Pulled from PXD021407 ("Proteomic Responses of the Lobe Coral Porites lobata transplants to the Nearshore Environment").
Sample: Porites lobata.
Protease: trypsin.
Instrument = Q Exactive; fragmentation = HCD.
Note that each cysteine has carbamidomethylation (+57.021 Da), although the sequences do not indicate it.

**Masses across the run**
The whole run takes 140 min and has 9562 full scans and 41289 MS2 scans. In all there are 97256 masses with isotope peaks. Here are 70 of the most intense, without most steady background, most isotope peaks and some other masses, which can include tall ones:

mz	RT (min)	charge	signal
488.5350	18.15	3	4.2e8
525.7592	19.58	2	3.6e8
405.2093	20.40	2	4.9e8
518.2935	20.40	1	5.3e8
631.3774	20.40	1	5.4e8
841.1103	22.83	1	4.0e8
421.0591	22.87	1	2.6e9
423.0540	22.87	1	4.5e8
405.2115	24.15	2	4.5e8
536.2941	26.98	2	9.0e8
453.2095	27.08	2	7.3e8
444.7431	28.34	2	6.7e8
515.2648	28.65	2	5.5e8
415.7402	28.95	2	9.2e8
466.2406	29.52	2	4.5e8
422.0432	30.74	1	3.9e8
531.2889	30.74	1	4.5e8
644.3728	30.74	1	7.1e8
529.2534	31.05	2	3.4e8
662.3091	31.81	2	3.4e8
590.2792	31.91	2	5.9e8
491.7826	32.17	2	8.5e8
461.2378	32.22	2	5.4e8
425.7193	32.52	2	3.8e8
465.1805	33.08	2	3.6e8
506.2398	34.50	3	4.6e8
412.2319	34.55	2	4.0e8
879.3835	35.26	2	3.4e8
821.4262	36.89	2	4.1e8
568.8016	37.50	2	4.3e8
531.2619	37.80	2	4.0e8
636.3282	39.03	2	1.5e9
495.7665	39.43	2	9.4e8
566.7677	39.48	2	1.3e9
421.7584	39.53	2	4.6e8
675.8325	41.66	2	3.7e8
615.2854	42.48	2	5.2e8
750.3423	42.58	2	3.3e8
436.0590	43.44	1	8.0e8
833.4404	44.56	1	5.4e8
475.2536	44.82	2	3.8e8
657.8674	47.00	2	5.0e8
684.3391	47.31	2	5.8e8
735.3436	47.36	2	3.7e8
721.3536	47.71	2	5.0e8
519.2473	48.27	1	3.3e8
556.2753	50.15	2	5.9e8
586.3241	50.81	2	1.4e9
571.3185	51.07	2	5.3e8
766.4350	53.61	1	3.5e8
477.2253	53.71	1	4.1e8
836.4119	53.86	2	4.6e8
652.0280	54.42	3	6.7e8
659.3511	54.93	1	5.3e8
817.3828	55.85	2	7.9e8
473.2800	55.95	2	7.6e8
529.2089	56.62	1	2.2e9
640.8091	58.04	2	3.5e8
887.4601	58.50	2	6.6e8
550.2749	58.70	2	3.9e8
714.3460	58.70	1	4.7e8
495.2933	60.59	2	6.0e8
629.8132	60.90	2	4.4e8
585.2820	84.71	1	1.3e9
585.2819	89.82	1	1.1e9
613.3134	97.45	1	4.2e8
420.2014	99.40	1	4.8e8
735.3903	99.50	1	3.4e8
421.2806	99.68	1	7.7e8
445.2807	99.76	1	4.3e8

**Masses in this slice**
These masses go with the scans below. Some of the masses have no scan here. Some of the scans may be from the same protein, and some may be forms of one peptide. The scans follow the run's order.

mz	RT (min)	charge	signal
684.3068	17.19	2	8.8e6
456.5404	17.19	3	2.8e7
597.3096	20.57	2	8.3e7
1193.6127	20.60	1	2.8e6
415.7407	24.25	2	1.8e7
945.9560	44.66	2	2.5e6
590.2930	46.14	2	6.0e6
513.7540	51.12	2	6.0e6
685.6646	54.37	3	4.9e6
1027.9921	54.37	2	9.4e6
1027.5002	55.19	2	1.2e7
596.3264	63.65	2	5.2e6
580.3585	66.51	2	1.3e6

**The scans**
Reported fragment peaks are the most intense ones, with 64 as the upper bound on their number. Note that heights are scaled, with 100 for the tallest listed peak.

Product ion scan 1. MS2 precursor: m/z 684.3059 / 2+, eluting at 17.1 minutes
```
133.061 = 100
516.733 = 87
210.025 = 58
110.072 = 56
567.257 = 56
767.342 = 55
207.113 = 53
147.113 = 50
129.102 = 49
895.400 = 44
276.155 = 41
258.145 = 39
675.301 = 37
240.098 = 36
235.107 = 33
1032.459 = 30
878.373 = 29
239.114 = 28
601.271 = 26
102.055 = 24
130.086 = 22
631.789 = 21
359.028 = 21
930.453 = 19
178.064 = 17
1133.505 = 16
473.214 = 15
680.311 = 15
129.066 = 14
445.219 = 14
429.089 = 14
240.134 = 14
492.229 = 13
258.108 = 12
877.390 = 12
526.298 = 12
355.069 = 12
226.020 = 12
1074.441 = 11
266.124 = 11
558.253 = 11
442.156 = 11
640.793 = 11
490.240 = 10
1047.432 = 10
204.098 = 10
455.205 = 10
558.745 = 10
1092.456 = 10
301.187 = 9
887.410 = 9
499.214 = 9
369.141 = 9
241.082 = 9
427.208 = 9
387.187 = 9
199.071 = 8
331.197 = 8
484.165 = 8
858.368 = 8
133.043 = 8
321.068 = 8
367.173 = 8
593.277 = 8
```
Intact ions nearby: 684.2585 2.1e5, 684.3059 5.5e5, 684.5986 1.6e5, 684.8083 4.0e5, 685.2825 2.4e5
Identified fragments: 147.113 y1 | 276.155 y2 | 492.229 y4 | 593.277 y5 | 680.311 y6 | 767.342 y7 | 895.400 y8 | 1032.459 y9 | 516.733 y9++ | 1133.505 y10 | 567.257 y10++ | 640.793 y11++ | 235.107 b2 | 473.214 b4 | 601.271 b5 | 1092.456 b10 | 129.102 y1-H2O | 130.086 y1-NH3 | 258.145 y2-H2O | 387.187 y3-H2O | 877.390 y8-H2O | 878.373 y8-NH3 | 558.253 y10-H2O++ | 558.745 y10-NH3++ | 631.789 y11-H2O++ | 455.205 b4-H2O | 858.368 b8-H2O | 1074.441 b10-H2O | 207.113 a2 | 445.219 a4 | 675.301 p-H2O++ | 239.114 internal TH | 266.124 internal HQ | 367.173 internal THQ | 102.055 immonium E | 110.072 immonium H
Plausible peptides: {"SFTHQSSTSEEK": "99%"}

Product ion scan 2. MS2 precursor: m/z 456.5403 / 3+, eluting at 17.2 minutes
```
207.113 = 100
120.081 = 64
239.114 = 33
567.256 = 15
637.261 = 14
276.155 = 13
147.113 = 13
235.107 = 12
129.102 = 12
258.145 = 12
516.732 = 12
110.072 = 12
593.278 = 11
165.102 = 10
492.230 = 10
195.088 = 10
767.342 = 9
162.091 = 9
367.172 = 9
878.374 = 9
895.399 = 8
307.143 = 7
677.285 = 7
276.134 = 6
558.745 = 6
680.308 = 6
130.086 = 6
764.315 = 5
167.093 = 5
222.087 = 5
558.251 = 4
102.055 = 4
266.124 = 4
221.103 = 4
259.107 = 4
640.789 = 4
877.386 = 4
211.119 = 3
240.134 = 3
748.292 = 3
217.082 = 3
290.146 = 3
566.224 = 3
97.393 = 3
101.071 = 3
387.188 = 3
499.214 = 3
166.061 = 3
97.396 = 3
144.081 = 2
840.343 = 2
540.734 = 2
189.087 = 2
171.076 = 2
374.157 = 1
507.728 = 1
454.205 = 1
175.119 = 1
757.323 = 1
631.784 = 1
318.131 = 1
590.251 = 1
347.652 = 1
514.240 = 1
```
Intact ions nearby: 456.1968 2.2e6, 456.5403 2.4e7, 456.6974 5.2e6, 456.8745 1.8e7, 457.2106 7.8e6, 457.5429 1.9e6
Same neutral mass as scan 1, in a different charge state and at about the same time. Recurring here: scan 1's y4, y5, y6, y7, y8, y9++, y10++ and y11++.
Identified fragments: 147.113 y1 | 276.155 y2 | 492.230 y4 | 593.278 y5 | 680.308 y6 | 767.342 y7 | 895.399 y8 | 516.732 y9++ | 567.256 y10++ | 640.789 y11++ | 235.107 b2 | 129.102 y1-H2O | 130.086 y1-NH3 | 258.145 y2-H2O | 387.188 y3-H2O | 877.386 y8-H2O | 878.374 y8-NH3 | 507.728 y9-H2O++ | 558.251 y10-H2O++ | 558.745 y10-NH3++ | 631.784 y11-H2O++ | 757.323 b7-H2O | 207.113 a2 | 171.076 internal ST-H2O | 189.087 internal ST | 211.119 internal TH-CO | 217.082 internal SE | 221.103 internal TH-H2O | 239.114 internal TH | 266.124 internal HQ | 318.131 internal TSE | 367.172 internal THQ | 454.205 internal THQS | 514.240 internal FTHQ | 101.071 immonium Q | 102.055 immonium E | 110.072 immonium H | 120.081 immonium F
Plausible peptides: {"SFTHQSSTSEEK": "99%"}

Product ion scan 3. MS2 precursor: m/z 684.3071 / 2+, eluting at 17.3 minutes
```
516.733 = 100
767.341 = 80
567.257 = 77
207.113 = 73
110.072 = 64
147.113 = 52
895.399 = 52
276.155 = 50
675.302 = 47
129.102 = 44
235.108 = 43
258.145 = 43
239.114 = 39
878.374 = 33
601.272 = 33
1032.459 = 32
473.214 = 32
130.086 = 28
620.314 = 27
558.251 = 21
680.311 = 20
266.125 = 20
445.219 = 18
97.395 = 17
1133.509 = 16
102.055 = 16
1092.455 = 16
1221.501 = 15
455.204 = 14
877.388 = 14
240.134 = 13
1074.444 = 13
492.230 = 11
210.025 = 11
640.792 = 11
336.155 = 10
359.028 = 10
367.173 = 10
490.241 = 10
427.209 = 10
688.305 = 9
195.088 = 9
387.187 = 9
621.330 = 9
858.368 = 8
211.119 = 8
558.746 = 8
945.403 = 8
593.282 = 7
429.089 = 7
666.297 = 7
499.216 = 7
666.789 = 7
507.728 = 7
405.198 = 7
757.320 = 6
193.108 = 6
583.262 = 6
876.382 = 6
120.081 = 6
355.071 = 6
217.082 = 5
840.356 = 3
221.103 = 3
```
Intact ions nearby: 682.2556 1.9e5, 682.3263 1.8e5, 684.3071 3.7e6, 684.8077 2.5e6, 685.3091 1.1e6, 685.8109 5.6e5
The same neutral mass as scan 2, in a different charge state and at about the same time. The peaks in common include that scan's y4, y5, y6, y7, y8, y9++, y10++ and y11++.
Identified fragments: 147.113 y1 | 276.155 y2 | 405.198 y3 | 492.230 y4 | 593.282 y5 | 680.311 y6 | 767.341 y7 | 895.399 y8 | 1032.459 y9 | 516.733 y9++ | 1133.509 y10 | 567.257 y10++ | 640.792 y11++ | 235.108 b2 | 336.155 b3 | 473.214 b4 | 601.272 b5 | 688.305 b6 | 876.382 b8 | 1092.455 b10 | 1221.501 b11 | 129.102 y1-H2O | 130.086 y1-NH3 | 258.145 y2-H2O | 387.187 y3-H2O | 877.388 y8-H2O | 878.374 y8-NH3 | 507.728 y9-H2O++ | 558.251 y10-H2O++ | 558.746 y10-NH3++ | 455.204 b4-H2O | 583.262 b5-H2O | 757.320 b7-H2O | 858.368 b8-H2O | 945.403 b9-H2O | 1074.444 b10-H2O | 207.113 a2 | 445.219 a4 | 675.302 p-H2O++ | 211.119 internal TH-CO | 217.082 internal SE | 221.103 internal TH-H2O | 239.114 internal TH | 266.125 internal HQ | 367.173 internal THQ | 102.055 immonium E | 110.072 immonium H | 120.081 immonium F
Plausible peptides: {"SFTHQSSTSEEK": "99%"}

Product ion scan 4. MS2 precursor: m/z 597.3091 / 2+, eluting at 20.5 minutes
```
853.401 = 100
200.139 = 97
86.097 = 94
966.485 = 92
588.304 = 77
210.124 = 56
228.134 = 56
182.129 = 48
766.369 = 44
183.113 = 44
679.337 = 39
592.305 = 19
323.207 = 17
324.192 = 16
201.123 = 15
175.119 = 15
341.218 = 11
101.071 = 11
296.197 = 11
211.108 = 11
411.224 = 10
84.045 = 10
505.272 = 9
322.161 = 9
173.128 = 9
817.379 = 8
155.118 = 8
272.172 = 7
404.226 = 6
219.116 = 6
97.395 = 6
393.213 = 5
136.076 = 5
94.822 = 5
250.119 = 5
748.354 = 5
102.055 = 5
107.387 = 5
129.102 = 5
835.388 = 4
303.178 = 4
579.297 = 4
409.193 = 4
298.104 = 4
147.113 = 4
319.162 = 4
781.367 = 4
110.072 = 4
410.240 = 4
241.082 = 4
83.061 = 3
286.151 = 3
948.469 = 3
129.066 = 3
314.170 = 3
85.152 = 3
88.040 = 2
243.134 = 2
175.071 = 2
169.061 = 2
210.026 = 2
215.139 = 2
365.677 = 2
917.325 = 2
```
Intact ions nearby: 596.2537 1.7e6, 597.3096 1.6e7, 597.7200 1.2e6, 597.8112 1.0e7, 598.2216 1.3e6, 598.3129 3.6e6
Identified fragments: 175.119 y1 | 303.178 y2 | 404.226 y3 | 505.272 y4 | 592.305 y5 | 679.337 y6 | 766.369 y7 | 853.401 y8 | 966.485 y9 | 228.134 b2 | 341.218 b3 | 286.151 y2-NH3 | 748.354 y7-H2O | 835.388 y8-H2O | 948.469 y9-H2O | 210.124 b2-H2O | 211.108 b2-NH3 | 323.207 b3-H2O | 324.192 b3-NH3 | 410.240 b4-H2O | 411.224 b4-NH3 | 101.071 a1 | 200.139 a2 | 588.304 p-H2O++ | 173.128 internal IS-CO | 175.071 internal SS | 183.113 internal IS-H2O | 201.123 internal IS | 84.045 immonium Q-NH3 | 86.097 immonium L/I
Plausible peptides: {"QVISSSSTTQR": "99%"}

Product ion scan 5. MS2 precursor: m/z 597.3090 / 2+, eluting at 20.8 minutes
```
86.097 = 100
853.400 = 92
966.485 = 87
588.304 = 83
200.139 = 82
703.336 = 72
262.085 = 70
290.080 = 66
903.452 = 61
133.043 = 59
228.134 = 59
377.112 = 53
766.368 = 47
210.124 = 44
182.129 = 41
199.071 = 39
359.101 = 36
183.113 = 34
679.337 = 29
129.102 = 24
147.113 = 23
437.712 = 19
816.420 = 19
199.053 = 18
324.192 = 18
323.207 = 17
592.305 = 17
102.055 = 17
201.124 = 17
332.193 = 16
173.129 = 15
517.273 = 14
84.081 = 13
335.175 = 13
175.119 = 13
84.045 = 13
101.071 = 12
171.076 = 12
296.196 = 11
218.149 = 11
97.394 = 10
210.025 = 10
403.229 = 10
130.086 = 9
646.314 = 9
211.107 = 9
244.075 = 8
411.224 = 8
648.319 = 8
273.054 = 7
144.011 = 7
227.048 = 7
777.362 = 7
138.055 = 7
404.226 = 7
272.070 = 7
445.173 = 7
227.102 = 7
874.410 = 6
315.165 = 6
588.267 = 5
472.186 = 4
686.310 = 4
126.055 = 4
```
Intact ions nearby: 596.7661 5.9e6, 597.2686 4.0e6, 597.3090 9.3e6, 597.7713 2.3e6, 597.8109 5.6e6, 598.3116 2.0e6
Same precursor as scan 4 and at about the same time. Recurring here: scan 4's b2, y1, y3, y5, y6, y7, y8 and y9.
Identified fragments: 175.119 y1 | 404.226 y3 | 592.305 y5 | 679.337 y6 | 766.368 y7 | 853.400 y8 | 966.485 y9 | 228.134 b2 | 210.124 b2-H2O | 211.107 b2-NH3 | 323.207 b3-H2O | 324.192 b3-NH3 | 411.224 b4-NH3 | 874.410 b9-NH3 | 101.071 a1 | 200.139 a2 | 588.304 p-H2O++ | 173.129 internal IS-CO | 183.113 internal IS-H2O | 201.124 internal IS | 84.045 immonium Q-NH3 | 86.097 immonium L/I
Plausible peptides: {"QVISSSSTTQR": "99%"}

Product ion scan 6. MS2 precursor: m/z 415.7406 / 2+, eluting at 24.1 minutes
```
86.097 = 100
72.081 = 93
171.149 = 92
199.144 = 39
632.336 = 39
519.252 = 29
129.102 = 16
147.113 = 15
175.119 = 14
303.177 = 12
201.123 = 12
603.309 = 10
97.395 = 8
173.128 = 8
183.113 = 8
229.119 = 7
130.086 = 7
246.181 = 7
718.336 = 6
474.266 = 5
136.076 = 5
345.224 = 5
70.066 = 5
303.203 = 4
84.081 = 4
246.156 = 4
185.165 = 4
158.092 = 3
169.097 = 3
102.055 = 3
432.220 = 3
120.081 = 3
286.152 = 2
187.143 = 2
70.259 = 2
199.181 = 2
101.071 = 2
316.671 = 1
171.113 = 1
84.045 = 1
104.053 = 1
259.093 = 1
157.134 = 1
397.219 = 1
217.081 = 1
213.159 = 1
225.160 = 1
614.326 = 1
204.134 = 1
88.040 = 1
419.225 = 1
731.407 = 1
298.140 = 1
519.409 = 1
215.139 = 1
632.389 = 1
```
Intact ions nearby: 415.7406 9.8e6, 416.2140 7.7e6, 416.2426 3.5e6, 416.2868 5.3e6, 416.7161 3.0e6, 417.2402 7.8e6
Identified fragments: 175.119 y1 | 303.177 y2 | 432.220 y3 | 519.252 y4 | 632.336 y5 | 316.671 y5++ | 731.407 y6 | 199.144 b2 | 158.092 y1-NH3 | 286.152 y2-NH3 | 614.326 y5-H2O | 171.149 a2 | 173.128 internal IS-CO | 183.113 internal IS-H2O | 185.165 internal VI-CO | 201.123 internal IS | 213.159 internal VI | 217.081 internal SE | 72.081 immonium V | 84.045 immonium E-H2O | 86.097 immonium L/I | 101.071 immonium Q | 102.055 immonium E
Plausible peptides: {"VVISEQR": "99%"}

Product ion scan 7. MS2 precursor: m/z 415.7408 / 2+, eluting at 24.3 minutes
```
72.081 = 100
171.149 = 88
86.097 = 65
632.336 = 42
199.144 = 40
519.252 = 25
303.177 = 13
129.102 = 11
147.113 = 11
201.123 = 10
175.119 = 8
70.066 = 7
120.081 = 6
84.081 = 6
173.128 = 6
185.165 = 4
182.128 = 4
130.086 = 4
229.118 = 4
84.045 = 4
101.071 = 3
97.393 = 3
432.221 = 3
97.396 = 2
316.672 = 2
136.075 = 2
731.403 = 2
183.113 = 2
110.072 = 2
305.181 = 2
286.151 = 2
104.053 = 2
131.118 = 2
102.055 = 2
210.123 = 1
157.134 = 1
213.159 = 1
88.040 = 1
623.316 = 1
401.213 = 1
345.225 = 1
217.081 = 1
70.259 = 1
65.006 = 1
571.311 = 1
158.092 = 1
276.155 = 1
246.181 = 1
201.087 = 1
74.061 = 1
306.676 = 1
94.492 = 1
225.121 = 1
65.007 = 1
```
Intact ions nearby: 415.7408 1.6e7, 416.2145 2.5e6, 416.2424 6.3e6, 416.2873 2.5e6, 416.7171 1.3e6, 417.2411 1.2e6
The same precursor as scan 6 and at about the same time. Shared peaks include scan 6's b2, y1, y2, y3, y4, y5, y5++ and y6.
Identified fragments: 175.119 y1 | 303.177 y2 | 432.221 y3 | 519.252 y4 | 632.336 y5 | 316.672 y5++ | 731.403 y6 | 199.144 b2 | 158.092 y1-NH3 | 286.151 y2-NH3 | 171.149 a2 | 173.128 internal IS-CO | 183.113 internal IS-H2O | 185.165 internal VI-CO | 201.123 internal IS | 213.159 internal VI | 217.081 internal SE | 72.081 immonium V | 84.045 immonium E-H2O | 86.097 immonium L/I | 101.071 immonium Q | 102.055 immonium E
Plausible peptides: {"VVISEQR": "99%"}

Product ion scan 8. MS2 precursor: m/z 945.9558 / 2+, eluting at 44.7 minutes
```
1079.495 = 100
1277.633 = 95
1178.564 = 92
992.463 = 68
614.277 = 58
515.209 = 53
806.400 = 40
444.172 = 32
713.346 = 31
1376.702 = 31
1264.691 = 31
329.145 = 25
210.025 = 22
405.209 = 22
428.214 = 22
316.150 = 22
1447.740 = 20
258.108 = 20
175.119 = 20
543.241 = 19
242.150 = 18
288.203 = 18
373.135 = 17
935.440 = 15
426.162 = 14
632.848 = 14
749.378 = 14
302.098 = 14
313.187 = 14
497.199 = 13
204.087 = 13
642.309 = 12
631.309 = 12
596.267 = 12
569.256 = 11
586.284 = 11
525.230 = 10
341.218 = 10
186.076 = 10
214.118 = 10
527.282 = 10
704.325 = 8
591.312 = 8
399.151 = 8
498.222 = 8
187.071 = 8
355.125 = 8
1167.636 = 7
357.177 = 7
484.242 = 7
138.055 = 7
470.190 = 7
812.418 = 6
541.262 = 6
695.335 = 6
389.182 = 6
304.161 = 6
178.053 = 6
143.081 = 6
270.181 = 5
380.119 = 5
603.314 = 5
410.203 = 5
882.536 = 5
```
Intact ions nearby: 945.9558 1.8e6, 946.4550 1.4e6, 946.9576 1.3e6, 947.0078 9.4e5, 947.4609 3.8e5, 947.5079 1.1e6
Identified fragments: 175.119 y1 | 304.161 y2 | 405.209 y3 | 591.312 y5 | 749.378 y7 | 806.400 y8 | 935.440 y9 | 992.463 y10 | 1079.495 y11 | 1178.564 y12 | 1277.633 y13 | 1376.702 y14 | 1447.740 y15 | 187.071 b2 | 302.098 b3 | 373.135 b4 | 444.172 b5 | 515.209 b6 | 614.277 b7 | 713.346 b8 | 812.418 b9 | 355.125 b4-H2O | 426.162 b5-H2O | 497.199 b6-H2O | 596.267 b7-H2O | 695.335 b8-H2O | 586.284 a7 | 143.081 internal AA | 214.118 internal AAA | 242.150 internal AAV | 258.108 internal DAA | 270.181 internal AVV | 313.187 internal AAAV | 329.145 internal DAAA | 341.218 internal AAVV
Plausible peptides: {"ADDAAAVVVSGEGGTSVTER": "99%"}

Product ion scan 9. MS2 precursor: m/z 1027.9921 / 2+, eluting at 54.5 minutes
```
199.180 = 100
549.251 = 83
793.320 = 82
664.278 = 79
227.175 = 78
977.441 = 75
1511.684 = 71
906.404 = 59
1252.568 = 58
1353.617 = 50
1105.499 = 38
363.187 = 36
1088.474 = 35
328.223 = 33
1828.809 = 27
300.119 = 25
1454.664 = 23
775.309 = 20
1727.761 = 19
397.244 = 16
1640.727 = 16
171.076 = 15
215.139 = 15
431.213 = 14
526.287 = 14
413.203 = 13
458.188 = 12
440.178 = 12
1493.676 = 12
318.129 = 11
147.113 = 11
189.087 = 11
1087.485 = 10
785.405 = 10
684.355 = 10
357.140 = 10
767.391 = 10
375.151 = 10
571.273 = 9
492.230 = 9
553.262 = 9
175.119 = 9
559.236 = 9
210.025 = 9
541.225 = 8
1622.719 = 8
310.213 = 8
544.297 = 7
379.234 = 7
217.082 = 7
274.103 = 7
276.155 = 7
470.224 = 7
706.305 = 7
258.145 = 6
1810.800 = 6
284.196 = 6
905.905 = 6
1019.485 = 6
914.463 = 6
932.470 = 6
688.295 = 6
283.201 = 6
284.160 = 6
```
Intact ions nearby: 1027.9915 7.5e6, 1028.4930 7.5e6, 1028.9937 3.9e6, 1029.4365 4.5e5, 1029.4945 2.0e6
Identified fragments: 147.113 y1 | 276.155 y2 | 363.187 y3 | 492.230 y4 | 549.251 y5 | 664.278 y6 | 793.320 y7 | 906.404 y8 | 977.441 y9 | 1105.499 y10 | 1252.568 y11 | 1353.617 y12 | 1454.664 y13 | 1511.684 y14 | 1640.727 y15 | 1727.761 y16 | 1828.809 y17 | 227.175 b2 | 328.223 b3 | 544.297 b5 | 258.145 y2-H2O | 775.309 y7-H2O | 1087.485 y10-H2O | 1088.474 y10-NH3 | 1493.676 y14-H2O | 1622.719 y15-H2O | 1810.800 y17-H2O | 905.905 y17-H2O++ | 310.213 b3-H2O | 397.244 b4-H2O | 526.287 b5-H2O | 684.355 b7-H2O | 785.405 b8-H2O | 932.470 b9-H2O | 199.180 a2 | 1019.485 p-NH3++ | 171.076 internal TS-H2O | 189.087 internal TS | 215.139 internal IT | 217.082 internal SE | 274.103 internal SEG | 300.119 internal TSE-H2O | 318.129 internal TSE | 375.151 internal TSEG | 431.213 internal ITSE
Plausible peptides: {"IITSEGTTFQAIEN(+0.98)GESEK": "99%"}

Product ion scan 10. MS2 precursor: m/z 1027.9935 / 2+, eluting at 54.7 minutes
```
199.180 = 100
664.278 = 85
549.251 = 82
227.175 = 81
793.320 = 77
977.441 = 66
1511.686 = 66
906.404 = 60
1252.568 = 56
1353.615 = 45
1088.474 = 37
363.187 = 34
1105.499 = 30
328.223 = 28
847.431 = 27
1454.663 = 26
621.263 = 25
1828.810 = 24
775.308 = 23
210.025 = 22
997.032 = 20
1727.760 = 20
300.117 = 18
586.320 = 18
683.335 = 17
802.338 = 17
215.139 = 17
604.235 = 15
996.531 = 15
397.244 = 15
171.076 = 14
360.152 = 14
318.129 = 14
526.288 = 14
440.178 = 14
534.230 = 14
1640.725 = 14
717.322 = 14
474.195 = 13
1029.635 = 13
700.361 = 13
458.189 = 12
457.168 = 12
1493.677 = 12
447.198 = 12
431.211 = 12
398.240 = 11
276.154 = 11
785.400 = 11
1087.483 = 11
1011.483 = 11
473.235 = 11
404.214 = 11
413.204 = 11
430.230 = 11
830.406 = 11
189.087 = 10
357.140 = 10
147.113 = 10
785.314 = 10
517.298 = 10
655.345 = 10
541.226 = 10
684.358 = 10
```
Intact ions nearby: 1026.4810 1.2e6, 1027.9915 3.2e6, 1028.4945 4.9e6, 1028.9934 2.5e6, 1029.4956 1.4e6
Same precursor as scan 9 and at about the same time. Recurring here: that scan's y10, y11, y12, y13, y14, y15, y16 and y17.
Identified fragments: 147.113 y1 | 276.154 y2 | 363.187 y3 | 549.251 y5 | 664.278 y6 | 793.320 y7 | 906.404 y8 | 977.441 y9 | 1105.499 y10 | 1252.568 y11 | 1353.615 y12 | 1454.663 y13 | 1511.686 y14 | 1640.725 y15 | 1727.760 y16 | 1828.810 y17 | 227.175 b2 | 328.223 b3 | 775.308 y7-H2O | 1087.483 y10-H2O | 1088.474 y10-NH3 | 1493.677 y14-H2O | 397.244 b4-H2O | 526.288 b5-H2O | 684.358 b7-H2O | 785.400 b8-H2O | 199.180 a2 | 171.076 internal TS-H2O | 189.087 internal TS | 215.139 internal IT | 300.117 internal TSE-H2O | 318.129 internal TSE | 431.211 internal ITSE
Plausible peptides: {"IITSEGTTFQAIEN(+0.98)GESEK": "99%"}

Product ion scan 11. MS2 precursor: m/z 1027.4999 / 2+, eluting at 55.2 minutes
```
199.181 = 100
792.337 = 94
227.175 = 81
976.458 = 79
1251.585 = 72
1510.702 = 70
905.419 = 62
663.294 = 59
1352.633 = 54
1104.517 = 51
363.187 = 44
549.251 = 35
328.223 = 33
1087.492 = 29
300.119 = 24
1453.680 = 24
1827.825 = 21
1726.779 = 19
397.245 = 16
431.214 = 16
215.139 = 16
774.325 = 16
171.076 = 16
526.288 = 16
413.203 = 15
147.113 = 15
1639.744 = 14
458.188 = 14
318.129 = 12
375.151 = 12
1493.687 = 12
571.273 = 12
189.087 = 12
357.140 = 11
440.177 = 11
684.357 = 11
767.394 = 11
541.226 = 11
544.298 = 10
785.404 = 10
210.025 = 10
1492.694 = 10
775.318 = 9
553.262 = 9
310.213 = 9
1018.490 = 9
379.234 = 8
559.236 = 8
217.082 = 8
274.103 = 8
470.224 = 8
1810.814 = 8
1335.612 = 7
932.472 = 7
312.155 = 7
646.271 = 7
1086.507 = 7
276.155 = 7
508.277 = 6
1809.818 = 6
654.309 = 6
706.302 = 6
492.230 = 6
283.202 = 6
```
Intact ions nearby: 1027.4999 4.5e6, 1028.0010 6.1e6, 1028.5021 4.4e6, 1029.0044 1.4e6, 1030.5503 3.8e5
Against scan 9, the neutral mass is about 0.98 Da lighter. Shared peaks include scan 9's b2, b3, b5, y1, y2, y3, y4 and y5. Shifted by that mass: scan 9's y6 to 663.294, y7 to 792.337, y8 to 905.419, y9 to 976.458, y10 to 1104.517.
Identified fragments: 147.113 y1 | 276.155 y2 | 363.187 y3 | 492.230 y4 | 549.251 y5 | 663.294 y6 | 792.337 y7 | 905.419 y8 | 976.458 y9 | 1104.517 y10 | 1251.585 y11 | 1352.633 y12 | 1453.680 y13 | 1510.702 y14 | 1639.744 y15 | 1726.779 y16 | 1827.825 y17 | 227.175 b2 | 328.223 b3 | 544.298 b5 | 646.271 y6-NH3 | 774.325 y7-H2O | 775.318 y7-NH3 | 1086.507 y10-H2O | 1087.492 y10-NH3 | 1335.612 y12-NH3 | 1492.694 y14-H2O | 1493.687 y14-NH3 | 1809.818 y17-H2O | 310.213 b3-H2O | 397.245 b4-H2O | 526.288 b5-H2O | 684.357 b7-H2O | 785.404 b8-H2O | 932.472 b9-H2O | 199.181 a2 | 1018.490 p-H2O++ | 171.076 internal TS-H2O | 189.087 internal TS | 215.139 internal IT | 217.082 internal SE | 274.103 internal SEG | 300.119 internal TSE-H2O | 318.129 internal TSE | 375.151 internal TSEG | 431.214 internal ITSE | 1810.814 y17-H2O M+1
Plausible peptides: {"IITSEGTTFQAIENGESEK": "99%"}

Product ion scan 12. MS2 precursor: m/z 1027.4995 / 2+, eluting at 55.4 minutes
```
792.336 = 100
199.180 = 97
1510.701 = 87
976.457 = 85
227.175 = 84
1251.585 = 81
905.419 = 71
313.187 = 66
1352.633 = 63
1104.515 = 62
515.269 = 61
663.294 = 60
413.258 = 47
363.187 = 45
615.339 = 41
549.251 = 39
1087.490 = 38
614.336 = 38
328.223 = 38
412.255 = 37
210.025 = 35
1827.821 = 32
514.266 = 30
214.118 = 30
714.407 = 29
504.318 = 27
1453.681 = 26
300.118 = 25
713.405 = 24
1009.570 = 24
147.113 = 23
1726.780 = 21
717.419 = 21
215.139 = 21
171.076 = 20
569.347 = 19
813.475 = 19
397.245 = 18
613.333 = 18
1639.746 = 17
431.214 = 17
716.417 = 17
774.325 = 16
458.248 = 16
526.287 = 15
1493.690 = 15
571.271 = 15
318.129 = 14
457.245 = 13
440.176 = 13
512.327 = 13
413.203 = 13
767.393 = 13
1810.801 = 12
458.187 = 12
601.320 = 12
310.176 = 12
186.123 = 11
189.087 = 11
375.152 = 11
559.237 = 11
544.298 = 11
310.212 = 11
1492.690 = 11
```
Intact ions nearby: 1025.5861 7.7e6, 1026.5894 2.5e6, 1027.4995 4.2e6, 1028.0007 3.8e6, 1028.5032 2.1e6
The same precursor as scan 11 and at about the same time. Shared peaks include scan 11's y10, y11, y12, y13, y14, y15, y16 and y17.
Identified fragments: 147.113 y1 | 363.187 y3 | 549.251 y5 | 663.294 y6 | 792.336 y7 | 905.419 y8 | 976.457 y9 | 1104.515 y10 | 1251.585 y11 | 1352.633 y12 | 1453.681 y13 | 1510.701 y14 | 1639.746 y15 | 1726.780 y16 | 1827.821 y17 | 227.175 b2 | 328.223 b3 | 544.298 b5 | 601.320 b6 | 774.325 y7-H2O | 1087.490 y10-NH3 | 1492.690 y14-H2O | 1810.801 y17-NH3 | 310.212 b3-H2O | 397.245 b4-H2O | 526.287 b5-H2O | 199.180 a2 | 171.076 internal TS-H2O | 189.087 internal TS | 215.139 internal IT | 300.118 internal TSE-H2O | 313.187 internal QAI | 318.129 internal TSE | 375.152 internal TSEG | 431.214 internal ITSE | 1493.690 y14-H2O M+1
Plausible peptides: {"IITSEGTTFQAIENGESEK": "99%"}

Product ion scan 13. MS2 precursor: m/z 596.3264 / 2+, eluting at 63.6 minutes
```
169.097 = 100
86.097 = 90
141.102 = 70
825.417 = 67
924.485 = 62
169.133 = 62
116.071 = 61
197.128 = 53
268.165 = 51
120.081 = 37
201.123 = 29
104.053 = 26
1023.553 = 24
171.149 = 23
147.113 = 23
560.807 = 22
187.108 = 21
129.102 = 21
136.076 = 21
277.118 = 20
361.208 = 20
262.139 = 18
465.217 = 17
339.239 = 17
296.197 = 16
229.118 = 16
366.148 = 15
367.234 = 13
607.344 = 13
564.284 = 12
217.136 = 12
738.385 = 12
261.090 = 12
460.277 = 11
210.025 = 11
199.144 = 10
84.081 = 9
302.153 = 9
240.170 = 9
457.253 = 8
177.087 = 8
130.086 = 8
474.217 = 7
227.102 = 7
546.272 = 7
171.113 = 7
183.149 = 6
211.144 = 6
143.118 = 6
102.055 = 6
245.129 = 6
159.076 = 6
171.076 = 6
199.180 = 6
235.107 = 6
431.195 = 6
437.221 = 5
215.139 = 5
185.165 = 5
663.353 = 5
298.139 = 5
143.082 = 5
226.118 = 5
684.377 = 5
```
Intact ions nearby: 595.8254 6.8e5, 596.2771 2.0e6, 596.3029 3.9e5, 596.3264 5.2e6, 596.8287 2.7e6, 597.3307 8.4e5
Identified fragments: 147.113 y1 | 262.139 y2 | 361.208 y3 | 460.277 y4 | 607.344 y5 | 738.385 y6 | 825.417 y7 | 924.485 y8 | 1023.553 y9 | 560.807 y10++ | 169.097 b2 | 268.165 b3 | 367.234 b4 | 129.102 y1-H2O | 130.086 y1-NH3 | 141.102 a2 | 240.170 a3 | 339.239 a4 | 169.133 internal PV-CO | 171.149 internal VV-CO | 187.108 internal VS | 197.128 internal PV | 199.144 internal VV | 296.197 internal PVV | 366.148 internal SMF | 465.217 internal VSMF | 84.081 immonium K-NH3 | 104.053 immonium M | 120.081 immonium F
Plausible peptides: {"APVVSMFVVDK": "99%"}

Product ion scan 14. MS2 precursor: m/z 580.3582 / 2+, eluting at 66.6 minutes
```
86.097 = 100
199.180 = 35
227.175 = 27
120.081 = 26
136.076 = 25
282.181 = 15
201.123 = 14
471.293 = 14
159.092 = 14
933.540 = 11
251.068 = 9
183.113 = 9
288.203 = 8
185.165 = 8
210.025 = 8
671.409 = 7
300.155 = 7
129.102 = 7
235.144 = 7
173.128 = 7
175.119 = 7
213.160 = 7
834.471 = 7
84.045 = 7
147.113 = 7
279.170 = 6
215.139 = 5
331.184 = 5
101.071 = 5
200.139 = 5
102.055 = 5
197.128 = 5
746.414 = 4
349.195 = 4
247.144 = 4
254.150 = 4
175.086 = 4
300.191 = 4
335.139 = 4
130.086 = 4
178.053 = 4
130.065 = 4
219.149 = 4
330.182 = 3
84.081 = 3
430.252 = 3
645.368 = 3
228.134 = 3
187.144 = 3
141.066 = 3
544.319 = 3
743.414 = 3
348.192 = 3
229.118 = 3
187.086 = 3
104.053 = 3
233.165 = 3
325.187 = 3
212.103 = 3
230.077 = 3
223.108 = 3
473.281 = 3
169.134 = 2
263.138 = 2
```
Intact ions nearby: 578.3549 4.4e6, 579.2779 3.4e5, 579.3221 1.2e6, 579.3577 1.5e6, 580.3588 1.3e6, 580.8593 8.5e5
Identified fragments: 147.113 y1 | 471.293 y4 | 671.409 y6 | 834.471 y7 | 933.540 y8 | 227.175 b2 | 129.102 y1-H2O | 130.086 y1-NH3 | 199.180 a2 | 173.128 internal SL-CO | 183.113 internal SL-H2O | 185.165 internal IV-CO | 200.139 internal NL-CO | 201.123 internal SL | 212.103 internal PN | 213.160 internal IV | 228.134 internal NL | 235.144 internal VY-CO | 263.138 internal VY | 325.187 internal LPN | 84.081 immonium K-NH3 | 86.097 immonium L/I | 136.076 immonium Y
Plausible peptides: {"LIVYSLPNLK": "99%"}

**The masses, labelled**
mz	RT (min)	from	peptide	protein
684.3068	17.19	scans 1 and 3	SFTHQSSTSEEK	Lethal giant larvae (A0ABN8NB81)
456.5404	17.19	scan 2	SFTHQSSTSEEK	Lethal giant larvae (A0ABN8NB81)
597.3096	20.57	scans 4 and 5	QVISSSSTTQR	Lethal giant larvae (A0ABN8NB81)
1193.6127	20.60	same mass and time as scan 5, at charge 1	QVISSSSTTQR	Lethal giant larvae (A0ABN8NB81)
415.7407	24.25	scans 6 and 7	VVISEQR	Lethal giant larvae (A0ABN8NB81)
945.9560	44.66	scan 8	ADDAAAVVVSGEGGTSVTER	Lethal giant larvae (A0ABN8NB81)
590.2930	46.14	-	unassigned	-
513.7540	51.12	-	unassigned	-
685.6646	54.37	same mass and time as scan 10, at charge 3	IITSEGTTFQAIEN(+0.98)GESEK	Lethal giant larvae (A0ABN8NB81)
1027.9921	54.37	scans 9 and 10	IITSEGTTFQAIEN(+0.98)GESEK	Lethal giant larvae (A0ABN8NB81)
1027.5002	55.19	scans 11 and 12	IITSEGTTFQAIENGESEK	Lethal giant larvae (A0ABN8NB81)
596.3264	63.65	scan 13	APVVSMFVVDK	Lethal giant larvae (A0ABN8NB81)
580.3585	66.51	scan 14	LIVYSLPNLK	Lethal giant larvae (A0ABN8NB81)

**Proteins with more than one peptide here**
- Scans 1, 2, 3, 4, 5, 6, 7, 8, 9, 10, 11, 12, 13 and 14: 7 peptides of Lethal giant larvae (PLOB_00004736, A0ABN8NB81). These scans cover residues 767-777, 865-874, 1035-1073 and 1108-1137 of its 1138 residues.